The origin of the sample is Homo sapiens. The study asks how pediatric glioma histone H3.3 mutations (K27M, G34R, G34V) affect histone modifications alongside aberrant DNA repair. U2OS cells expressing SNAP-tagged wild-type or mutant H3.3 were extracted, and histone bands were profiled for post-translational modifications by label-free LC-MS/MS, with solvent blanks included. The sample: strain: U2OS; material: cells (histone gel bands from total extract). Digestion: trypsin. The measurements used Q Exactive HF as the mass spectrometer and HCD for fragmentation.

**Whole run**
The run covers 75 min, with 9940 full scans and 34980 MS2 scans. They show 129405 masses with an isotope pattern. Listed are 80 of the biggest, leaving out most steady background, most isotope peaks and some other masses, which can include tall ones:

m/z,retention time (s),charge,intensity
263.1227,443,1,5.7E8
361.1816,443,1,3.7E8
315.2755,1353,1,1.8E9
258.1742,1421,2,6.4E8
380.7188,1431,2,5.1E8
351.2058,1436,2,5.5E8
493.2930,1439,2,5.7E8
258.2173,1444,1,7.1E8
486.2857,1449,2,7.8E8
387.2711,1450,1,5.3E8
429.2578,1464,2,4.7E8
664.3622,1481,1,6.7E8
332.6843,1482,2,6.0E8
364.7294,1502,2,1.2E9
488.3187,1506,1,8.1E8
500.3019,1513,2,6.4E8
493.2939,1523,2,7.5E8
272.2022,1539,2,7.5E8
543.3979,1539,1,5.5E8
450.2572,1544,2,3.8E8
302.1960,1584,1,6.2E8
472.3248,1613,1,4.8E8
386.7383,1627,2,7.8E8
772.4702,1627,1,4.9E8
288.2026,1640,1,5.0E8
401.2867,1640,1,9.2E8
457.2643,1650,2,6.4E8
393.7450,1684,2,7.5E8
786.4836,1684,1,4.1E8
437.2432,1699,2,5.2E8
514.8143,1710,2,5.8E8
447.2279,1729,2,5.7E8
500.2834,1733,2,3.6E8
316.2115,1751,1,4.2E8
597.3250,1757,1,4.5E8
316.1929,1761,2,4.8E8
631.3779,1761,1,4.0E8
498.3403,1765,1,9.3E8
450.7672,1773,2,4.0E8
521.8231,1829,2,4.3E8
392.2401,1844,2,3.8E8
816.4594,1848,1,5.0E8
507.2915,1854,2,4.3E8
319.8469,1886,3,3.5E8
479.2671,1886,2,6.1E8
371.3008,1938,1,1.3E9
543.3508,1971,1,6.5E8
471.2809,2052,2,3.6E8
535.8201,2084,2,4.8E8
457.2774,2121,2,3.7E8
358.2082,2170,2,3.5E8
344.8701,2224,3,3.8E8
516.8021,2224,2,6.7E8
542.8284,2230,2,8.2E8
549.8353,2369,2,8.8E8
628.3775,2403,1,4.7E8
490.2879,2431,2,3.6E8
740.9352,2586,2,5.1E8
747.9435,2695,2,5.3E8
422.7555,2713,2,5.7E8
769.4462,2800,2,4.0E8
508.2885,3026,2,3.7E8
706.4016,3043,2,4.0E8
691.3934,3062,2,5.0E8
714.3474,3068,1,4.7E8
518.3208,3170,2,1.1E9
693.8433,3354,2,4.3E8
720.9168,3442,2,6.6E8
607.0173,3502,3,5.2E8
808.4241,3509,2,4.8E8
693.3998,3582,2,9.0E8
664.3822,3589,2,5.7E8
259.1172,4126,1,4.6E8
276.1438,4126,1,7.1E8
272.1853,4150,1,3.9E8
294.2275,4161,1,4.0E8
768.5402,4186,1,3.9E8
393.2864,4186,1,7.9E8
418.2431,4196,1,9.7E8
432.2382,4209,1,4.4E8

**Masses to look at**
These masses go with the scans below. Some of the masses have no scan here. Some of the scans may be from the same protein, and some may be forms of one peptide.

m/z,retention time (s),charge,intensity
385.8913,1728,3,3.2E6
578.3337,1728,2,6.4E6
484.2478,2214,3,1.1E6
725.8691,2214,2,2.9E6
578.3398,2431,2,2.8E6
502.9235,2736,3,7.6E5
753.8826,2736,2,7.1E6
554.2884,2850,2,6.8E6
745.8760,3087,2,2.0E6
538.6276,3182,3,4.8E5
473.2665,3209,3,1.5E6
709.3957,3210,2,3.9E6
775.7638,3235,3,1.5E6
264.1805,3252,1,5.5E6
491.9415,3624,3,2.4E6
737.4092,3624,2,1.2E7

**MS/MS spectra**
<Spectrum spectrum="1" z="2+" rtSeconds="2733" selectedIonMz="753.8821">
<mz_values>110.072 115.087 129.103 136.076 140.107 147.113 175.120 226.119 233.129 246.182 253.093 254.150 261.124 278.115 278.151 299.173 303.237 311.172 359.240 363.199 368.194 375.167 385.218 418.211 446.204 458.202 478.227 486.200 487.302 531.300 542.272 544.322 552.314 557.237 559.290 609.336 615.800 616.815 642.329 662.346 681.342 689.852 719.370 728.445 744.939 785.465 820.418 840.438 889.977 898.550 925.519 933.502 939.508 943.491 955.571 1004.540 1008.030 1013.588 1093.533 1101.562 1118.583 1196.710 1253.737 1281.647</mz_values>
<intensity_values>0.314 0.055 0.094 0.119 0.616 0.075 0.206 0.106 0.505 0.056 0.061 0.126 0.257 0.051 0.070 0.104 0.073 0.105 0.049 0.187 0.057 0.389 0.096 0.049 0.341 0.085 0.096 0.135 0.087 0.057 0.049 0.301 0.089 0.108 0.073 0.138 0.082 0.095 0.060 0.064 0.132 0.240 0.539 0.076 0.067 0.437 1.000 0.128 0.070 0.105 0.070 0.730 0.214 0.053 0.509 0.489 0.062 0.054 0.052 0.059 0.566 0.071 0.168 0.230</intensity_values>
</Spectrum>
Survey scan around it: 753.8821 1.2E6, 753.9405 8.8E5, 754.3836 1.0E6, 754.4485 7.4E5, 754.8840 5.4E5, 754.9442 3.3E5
Best hit: GAPYNALTGK[Propionyl]DSTR [good]
From: Neudesin (NENF, Q9UMX5)
Fragment ions:
175.120	y1
363.199	y3
478.227	y4
662.346	y5
719.370	y6
820.418	y7
933.502	y8
1004.540	y9
1118.583	y10
1281.647	y11
689.852	y12^2+
226.119	b3
1101.562	y10-17
681.342	y12-17^2+
486.200	b5-17
557.237	b6-17
233.129	PY-28 internal
261.124	PY internal
278.115	YN internal
299.173	NAL internal
375.167	PYN internal
446.204	APYN internal
559.290	PYNAL internal
136.076	imm(Y)

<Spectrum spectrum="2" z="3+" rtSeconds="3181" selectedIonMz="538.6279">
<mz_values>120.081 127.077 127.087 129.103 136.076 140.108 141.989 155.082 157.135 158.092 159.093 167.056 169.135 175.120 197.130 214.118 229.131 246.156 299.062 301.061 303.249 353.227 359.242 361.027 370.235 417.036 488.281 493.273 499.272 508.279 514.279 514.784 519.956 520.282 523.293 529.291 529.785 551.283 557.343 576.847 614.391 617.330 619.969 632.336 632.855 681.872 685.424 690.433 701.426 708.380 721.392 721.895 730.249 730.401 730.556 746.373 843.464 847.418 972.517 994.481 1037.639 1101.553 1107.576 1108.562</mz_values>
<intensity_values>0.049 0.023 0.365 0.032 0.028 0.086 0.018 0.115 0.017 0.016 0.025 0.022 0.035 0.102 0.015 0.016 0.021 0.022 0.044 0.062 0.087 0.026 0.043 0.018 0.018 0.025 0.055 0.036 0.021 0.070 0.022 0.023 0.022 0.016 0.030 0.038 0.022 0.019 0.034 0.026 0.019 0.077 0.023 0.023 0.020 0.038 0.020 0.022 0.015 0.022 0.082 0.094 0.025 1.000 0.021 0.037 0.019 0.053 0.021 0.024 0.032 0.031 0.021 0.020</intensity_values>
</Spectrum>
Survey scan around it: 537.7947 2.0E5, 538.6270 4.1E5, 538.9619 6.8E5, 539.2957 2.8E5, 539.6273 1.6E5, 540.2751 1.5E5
Best hit: GPPVRLFTEEELAR [firm]
From: Neudesin (NENF, Q9UMX5)
Fragment ions:
175.120	y1
246.156	y2
359.242	y3
488.281	y4
617.330	y5
746.373	y6
847.418	y7
994.481	y8
1107.576	y9
632.336	y10^2+
681.872	y11^2+
730.401	y12^2+
155.082	b2
499.272	b9^2+
158.092	y1-17
229.131	y2-17
721.392	y12-18^2+
721.895	y12-17^2+
1108.562	b10-18
127.087	a2
169.135	PV-28 internal
197.130	PV internal
120.081	imm(F)

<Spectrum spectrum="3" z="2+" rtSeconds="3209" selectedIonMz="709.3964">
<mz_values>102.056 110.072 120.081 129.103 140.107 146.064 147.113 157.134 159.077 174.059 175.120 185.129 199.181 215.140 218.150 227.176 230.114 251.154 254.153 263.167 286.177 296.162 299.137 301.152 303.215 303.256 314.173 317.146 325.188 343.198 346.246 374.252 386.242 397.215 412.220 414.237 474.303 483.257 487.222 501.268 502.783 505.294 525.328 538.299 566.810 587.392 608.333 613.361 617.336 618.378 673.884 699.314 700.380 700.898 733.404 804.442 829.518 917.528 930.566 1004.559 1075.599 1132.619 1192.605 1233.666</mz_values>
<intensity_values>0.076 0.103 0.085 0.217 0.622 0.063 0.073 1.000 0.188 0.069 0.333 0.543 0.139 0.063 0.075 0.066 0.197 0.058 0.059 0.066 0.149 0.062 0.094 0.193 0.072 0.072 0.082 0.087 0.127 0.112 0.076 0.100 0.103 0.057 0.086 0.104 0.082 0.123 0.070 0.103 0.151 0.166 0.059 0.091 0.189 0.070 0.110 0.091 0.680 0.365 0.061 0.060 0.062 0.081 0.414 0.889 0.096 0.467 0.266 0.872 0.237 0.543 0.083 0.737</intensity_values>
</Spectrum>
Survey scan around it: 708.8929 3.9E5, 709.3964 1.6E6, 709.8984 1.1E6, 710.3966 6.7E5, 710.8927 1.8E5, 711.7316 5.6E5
Best hit: AITGASLADIMAKR [firm]
From: Large ribosomal subunit protein eL24 (RPL24, P83731)
Fragment ions:
175.120	y1
303.215	y2
374.252	y3
505.294	y4
618.378	y5
733.404	y6
804.442	y7
917.528	y8
1004.559	y9
502.783	y9^2+
1075.599	y10
538.299	y10^2+
1132.619	y11
566.810	y11^2+
1233.666	y12
617.336	y12^2+
673.884	y13^2+
185.129	b2
286.177	b3
343.198	b4
414.237	b5
501.268	b6
608.333	y12-18^2+
325.188	b4-18
483.257	b6-18
157.134	a2
386.242	a5
159.077	TG internal
215.140	IT internal
230.114	TGA internal
317.146	TGAS internal

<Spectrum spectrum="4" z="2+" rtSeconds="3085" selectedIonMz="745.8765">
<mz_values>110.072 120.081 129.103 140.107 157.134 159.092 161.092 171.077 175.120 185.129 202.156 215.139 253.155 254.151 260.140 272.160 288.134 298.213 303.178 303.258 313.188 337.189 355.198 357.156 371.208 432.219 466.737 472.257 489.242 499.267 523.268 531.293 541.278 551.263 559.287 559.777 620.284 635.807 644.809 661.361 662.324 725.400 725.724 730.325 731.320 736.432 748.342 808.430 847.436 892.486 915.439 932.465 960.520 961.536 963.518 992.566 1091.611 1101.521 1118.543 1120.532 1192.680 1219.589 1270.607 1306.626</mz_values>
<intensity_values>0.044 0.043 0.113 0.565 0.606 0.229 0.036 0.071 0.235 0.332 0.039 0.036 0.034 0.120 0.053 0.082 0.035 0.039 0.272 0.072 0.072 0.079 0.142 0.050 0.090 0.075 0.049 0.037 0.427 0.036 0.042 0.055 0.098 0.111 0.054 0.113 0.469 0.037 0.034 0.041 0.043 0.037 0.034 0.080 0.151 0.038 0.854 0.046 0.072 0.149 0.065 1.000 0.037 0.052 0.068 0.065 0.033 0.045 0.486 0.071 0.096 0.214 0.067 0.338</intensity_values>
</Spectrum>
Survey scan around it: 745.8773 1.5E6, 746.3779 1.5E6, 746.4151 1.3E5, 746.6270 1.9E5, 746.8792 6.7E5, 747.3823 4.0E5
Best hit: ALSTWK[Propionyl]QMGEQR [good]
From: Purine nucleoside phosphorylase (PNP, P00491)
Fragment ions:
175.120	y1
303.178	y2
432.219	y3
489.242	y4
620.284	y5
748.342	y6
932.465	y7
466.737	y7^2+
1118.543	y8
559.777	y8^2+
1219.589	y9
1306.626	y10
185.129	b2
272.160	b3
559.287	b5
730.325	y6-18
731.320	y6-17
915.439	y7-17
1101.521	y8-17
551.263	y8-17^2+
644.809	y10-18^2+
254.151	b3-18
355.198	b4-18
541.278	b5-18
725.400	b6-18
157.134	a2
531.293	a5
260.140	TW-28 internal
288.134	TW internal
313.188	K[Propionyl]Q internal
371.208	WK[Propionyl] internal
472.257	TWK[Propionyl] internal
499.267	WK[Propionyl]Q internal
159.092	imm(W)

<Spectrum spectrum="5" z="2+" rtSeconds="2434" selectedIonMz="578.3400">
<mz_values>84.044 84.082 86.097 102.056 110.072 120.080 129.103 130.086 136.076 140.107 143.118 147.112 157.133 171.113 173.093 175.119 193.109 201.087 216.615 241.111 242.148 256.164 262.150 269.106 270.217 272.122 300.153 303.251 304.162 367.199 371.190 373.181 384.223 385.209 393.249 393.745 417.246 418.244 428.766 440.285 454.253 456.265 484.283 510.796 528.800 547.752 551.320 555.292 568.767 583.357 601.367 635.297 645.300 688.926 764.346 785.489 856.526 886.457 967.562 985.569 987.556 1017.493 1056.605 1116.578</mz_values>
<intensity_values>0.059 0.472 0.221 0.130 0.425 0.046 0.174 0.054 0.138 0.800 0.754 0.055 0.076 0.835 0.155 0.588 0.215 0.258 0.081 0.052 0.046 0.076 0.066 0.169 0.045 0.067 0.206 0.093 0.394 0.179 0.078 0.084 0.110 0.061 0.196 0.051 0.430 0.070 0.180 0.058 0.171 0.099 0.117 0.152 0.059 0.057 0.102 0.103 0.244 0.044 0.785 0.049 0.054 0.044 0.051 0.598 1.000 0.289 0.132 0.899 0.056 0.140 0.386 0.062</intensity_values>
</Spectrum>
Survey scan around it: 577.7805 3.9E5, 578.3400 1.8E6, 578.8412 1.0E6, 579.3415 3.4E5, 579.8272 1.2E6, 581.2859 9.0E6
Best hit: VAEAK[Propionyl]K[Propionyl]IER [good]
From: Probable U3 small nucleolar RNA-associated protein 11 (UTP11, Q9Y3A2)
Fragment ions:
175.119	y1
304.162	y2
417.246	y3
601.367	y4
785.489	y5
393.249	y5^2+
856.526	y6
428.766	y6^2+
985.569	y7
1056.605	y8
171.113	b2
300.153	b3
371.190	b4
583.357	y4-18
967.562	y7-18
484.283	y7-18^2+
143.118	a2
173.093	AE-28 internal
201.087	AE internal
256.164	AK[Propionyl] internal
272.122	AEA internal
367.199	EAK[Propionyl]-18 internal
385.209	EAK[Propionyl] internal
440.285	AK[Propionyl]K[Propionyl] internal
84.044	imm(E-18)
86.097	imm(L/I)
102.056	imm(E)

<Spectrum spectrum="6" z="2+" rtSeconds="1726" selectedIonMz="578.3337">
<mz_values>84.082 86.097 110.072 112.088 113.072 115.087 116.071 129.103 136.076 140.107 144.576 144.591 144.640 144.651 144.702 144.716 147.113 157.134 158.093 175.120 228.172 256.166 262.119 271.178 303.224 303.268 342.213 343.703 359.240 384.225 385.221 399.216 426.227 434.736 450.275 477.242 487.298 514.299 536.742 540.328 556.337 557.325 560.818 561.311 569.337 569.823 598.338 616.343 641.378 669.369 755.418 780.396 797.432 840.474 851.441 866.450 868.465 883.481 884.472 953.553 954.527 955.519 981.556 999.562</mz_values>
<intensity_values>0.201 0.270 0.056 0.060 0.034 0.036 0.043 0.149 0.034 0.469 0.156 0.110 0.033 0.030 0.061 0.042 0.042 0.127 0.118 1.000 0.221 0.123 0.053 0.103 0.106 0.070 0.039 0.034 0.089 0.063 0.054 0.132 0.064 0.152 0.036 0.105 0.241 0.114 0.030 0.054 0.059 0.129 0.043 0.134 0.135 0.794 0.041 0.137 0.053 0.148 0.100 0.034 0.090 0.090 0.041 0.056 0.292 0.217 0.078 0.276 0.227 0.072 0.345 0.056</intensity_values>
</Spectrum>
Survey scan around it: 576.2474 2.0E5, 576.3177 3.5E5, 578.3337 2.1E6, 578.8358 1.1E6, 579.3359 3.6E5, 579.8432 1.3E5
Best hit: K[Propionyl]AQREQAIR [good]; else [Propionyl]-KAQREQAIR [speculative]
From: Large ribosomal subunit protein eL24 (RPL24, P83731)
Fragment ions, assuming the first:
175.120	y1
359.240	y3
487.298	y4
616.343	y5
256.166	b2
384.225	b3
540.328	b4
669.369	b5
797.432	b6
399.216	b6^2+
868.465	b7
434.736	b7^2+
981.556	b8
158.093	y1-17
271.178	y2-17
342.213	y3-17
598.338	y5-18
755.418	y6-17
883.481	y7-17
780.396	b6-17
851.441	b7-17
426.227	b7-17^2+
157.134	a1
228.172	a2
641.378	a5
840.474	a7
953.553	a8
569.337	p-18^2+
569.823	p-17^2+
86.097	imm(L/I)
112.088	imm(R-17)

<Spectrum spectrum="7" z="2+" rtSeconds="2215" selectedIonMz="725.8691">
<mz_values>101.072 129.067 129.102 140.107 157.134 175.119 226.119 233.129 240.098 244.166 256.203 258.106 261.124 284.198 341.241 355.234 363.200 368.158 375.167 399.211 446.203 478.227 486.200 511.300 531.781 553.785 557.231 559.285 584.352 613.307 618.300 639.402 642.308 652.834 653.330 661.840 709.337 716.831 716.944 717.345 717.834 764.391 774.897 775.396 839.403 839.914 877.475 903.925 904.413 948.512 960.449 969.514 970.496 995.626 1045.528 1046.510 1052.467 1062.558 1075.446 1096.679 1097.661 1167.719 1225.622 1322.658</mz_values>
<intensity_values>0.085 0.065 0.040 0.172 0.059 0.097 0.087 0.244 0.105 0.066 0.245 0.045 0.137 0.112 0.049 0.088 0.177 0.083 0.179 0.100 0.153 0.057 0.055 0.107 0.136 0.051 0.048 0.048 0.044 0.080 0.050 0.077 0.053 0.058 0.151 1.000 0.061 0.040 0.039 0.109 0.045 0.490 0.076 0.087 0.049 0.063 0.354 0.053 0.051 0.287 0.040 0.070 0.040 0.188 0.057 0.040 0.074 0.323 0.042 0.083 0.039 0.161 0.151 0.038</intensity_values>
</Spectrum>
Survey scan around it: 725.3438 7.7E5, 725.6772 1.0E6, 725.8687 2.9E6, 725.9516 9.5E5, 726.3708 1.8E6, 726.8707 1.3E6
Against scan 1, this peptide measures about 56.03 Da lighter. The peaks in common include that scan's b3, y1, y3 and y4. Moved by the same mass: that scan's y7 to 764.391, y8 to 877.475, y9 to 948.512, y10 to 1062.558, y11 to 1225.622.
Best hit: GAPYNALTGKDSTR [firm]
From: Neudesin (NENF, Q9UMX5)
Fragment ions:
175.119	y1
363.200	y3
478.227	y4
764.391	y7
877.475	y8
948.512	y9
1062.558	y10
531.781	y10^2+
1225.622	y11
613.307	y11^2+
661.840	y12^2+
129.067	b2
226.119	b3
1045.528	y10-17
652.834	y12-18^2+
653.330	y12-17^2+
486.200	b5-17
557.231	b6-17
101.072	a2
233.129	PY-28 internal
261.124	PY internal
375.167	PYN internal
446.203	APYN internal
559.285	PYNAL internal

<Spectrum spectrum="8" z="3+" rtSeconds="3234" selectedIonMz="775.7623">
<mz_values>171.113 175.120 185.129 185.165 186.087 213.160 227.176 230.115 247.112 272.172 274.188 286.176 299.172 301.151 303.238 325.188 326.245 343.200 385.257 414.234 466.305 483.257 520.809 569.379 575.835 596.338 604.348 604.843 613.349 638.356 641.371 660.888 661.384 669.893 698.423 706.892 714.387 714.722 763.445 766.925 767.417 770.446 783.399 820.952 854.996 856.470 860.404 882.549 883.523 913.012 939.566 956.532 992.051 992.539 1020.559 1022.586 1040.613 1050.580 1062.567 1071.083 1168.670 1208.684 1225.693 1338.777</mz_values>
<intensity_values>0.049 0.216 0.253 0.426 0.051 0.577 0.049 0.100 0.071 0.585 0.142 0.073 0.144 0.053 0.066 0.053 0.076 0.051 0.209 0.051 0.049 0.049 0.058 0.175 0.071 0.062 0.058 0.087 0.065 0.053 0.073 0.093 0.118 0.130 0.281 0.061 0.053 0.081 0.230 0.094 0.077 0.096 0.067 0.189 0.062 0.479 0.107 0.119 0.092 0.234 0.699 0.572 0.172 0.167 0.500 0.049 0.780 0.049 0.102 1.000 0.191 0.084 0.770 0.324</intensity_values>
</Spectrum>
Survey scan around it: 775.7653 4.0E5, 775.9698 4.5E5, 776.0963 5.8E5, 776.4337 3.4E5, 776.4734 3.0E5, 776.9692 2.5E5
Compared with scan 3, this peptide measures about 907.49 Da heavier. Shared peaks include scan 3's b2, b3, b4, b5 and y1. Shifted by that mass, divided by the ion's charge: scan 3's y9^2+ to 956.532 (y16^2+ here), y10^2+ to 992.051 (y17^2+ here), y11^2+ to 1020.559 (y18^2+ here), y12^2+ to 1071.083 (y19^2+ here).
Best hit: AITGASLADIMAK[Propionyl]RNQKPEVR [fair]; else AITGASLADIMAKRNQK[Propionyl]PEVR [speculative]
From: Large ribosomal subunit protein eL24 (RPL24, P83731)
Fragment ions, assuming the first:
175.120	y1
274.188	y2
641.371	y10^2+
706.892	y11^2+
763.445	y12^2+
820.952	y13^2+
856.470	y14^2+
913.012	y15^2+
956.532	y16^2+
992.051	y17^2+
1020.559	y18^2+
1071.083	y19^2+
714.387	y19^3+
185.129	b2
286.176	b3
343.200	b4
414.234	b5
1062.567	y19-17^2+
325.188	b4-18
483.257	b6-18
596.338	b7-18
230.115	TGA internal
714.722	y19^3+ iso1

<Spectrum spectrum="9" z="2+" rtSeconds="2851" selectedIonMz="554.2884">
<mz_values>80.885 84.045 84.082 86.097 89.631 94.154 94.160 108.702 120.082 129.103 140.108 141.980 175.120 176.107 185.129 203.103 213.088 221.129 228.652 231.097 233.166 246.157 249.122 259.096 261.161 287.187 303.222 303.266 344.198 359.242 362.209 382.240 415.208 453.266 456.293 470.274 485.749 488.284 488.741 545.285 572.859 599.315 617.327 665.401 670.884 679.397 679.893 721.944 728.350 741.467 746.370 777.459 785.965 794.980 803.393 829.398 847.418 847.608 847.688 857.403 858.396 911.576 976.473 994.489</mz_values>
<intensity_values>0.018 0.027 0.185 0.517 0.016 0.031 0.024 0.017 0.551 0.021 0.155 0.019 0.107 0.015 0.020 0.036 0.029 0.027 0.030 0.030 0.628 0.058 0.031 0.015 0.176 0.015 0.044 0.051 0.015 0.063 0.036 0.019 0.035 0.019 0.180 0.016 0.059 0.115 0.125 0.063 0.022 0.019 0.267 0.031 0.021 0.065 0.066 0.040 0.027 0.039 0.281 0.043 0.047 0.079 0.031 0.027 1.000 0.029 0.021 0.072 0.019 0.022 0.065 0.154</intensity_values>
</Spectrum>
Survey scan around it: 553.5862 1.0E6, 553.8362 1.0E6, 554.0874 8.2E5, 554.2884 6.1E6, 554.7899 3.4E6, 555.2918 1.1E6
Compared with scan 2, the neutral mass is about 506.30 Da lighter. Shared peaks include scan 2's y1, y2, y3, y4, y5, y6, y7 and y8.
Best hit: LFTEEELAR [firm]
From: Neudesin (NENF, Q9UMX5)
Fragment ions:
175.120	y1
246.157	y2
359.242	y3
488.284	y4
617.327	y5
746.370	y6
847.418	y7
994.489	y8
261.161	b2
362.209	b3
470.274	y4-18
599.315	y5-18
415.208	y7-18^2+
976.473	y8-18
488.741	y8-18^2+
344.198	b3-18
233.166	a2
545.285	p-18^2+
185.129	LA internal
203.103	TE-28 internal
213.088	TE-18 internal
221.129	FT-28 internal
231.097	TE internal
249.122	FT internal
84.045	imm(E-18)
86.097	imm(L/I)
120.082	imm(F)

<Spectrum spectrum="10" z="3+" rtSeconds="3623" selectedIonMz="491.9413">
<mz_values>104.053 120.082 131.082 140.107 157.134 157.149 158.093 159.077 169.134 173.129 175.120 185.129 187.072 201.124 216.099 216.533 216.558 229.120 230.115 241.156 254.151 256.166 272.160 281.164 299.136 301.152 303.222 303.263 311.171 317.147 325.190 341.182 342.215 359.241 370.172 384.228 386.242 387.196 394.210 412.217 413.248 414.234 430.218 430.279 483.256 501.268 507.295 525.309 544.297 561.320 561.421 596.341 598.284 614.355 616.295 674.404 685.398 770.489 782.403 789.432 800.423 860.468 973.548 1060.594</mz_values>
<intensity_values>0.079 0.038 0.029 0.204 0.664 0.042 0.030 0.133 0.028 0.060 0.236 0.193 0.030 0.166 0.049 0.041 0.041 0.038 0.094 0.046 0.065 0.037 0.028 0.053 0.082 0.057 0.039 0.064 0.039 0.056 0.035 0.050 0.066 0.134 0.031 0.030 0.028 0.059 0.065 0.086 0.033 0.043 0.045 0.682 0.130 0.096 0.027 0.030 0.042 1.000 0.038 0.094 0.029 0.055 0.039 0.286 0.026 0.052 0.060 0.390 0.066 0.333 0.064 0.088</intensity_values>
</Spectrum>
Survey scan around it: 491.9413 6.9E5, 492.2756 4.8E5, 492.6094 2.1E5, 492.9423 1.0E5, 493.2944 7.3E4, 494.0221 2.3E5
Relative to scan 3, this peptide measures about 56.02 Da heavier. Shared peaks include that scan's b2, b5, b6 and y1. Moved by the same mass: that scan's y2 to 359.241, y3 to 430.279, y4 to 561.320, y5 to 674.404, y6 to 789.432.
Best hit: AITGASLADIMAK[Propionyl]R [good]
From: Large ribosomal subunit protein eL24 (RPL24, P83731)
Fragment ions:
175.120	y1
359.241	y2
430.279	y3
561.320	y4
281.164	y4^2+
674.404	y5
789.432	y6
860.468	y7
973.548	y8
1060.594	y9
185.129	b2
414.234	b5
501.268	b6
614.355	b7
800.423	b9
158.093	y1-17
342.215	y2-17
413.248	y3-17
544.297	y4-17
325.190	b4-18
483.256	b6-18
596.341	b7-18
782.403	b9-18
157.134	a2
386.242	a5
131.082	TG-28 internal
159.077	TG internal
173.129	SL-28 internal
187.072	AD internal
201.124	SL internal
216.099	GAS internal
229.120	DI internal
230.115	TGA internal
254.151	ITG-18 internal
256.166	AK[Propionyl] internal
272.160	ITG internal
317.147	TGAS internal
104.053	imm(M)

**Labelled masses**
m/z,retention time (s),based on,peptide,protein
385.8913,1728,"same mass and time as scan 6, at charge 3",K[Propionyl]AQREQAIR (site uncertain),RPL24
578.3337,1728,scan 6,K[Propionyl]AQREQAIR (site uncertain),RPL24
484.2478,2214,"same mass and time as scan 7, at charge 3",GAPYNALTGKDSTR,NENF
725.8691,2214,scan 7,GAPYNALTGKDSTR,NENF
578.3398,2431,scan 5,VAEAK[Propionyl]K[Propionyl]IER,UTP11
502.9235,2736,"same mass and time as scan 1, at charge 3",GAPYNALTGK[Propionyl]DSTR,NENF
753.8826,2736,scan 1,GAPYNALTGK[Propionyl]DSTR,NENF
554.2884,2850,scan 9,LFTEEELAR,NENF
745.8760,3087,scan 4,ALSTWK[Propionyl]QMGEQR,PNP
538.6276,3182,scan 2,GPPVRLFTEEELAR,NENF
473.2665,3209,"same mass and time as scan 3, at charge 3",AITGASLADIMAKR,RPL24
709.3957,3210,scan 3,AITGASLADIMAKR,RPL24
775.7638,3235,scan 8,AITGASLADIMAK[Propionyl]RNQKPEVR (site uncertain),RPL24
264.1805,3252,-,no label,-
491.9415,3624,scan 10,AITGASLADIMAK[Propionyl]R,RPL24
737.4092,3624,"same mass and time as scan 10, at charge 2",AITGASLADIMAK[Propionyl]R,RPL24

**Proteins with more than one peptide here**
- Scans 1, 2, 7 and 9: 3 peptides of Neudesin (NENF, Q9UMX5). These scans cover residues 41-54 and 85-98 of its 172 residues.
- Scans 3, 6, 8 and 10: 3 peptides of Large ribosomal subunit protein eL24 (RPL24, P83731). These scans cover residues 81-110 of its 157 residues.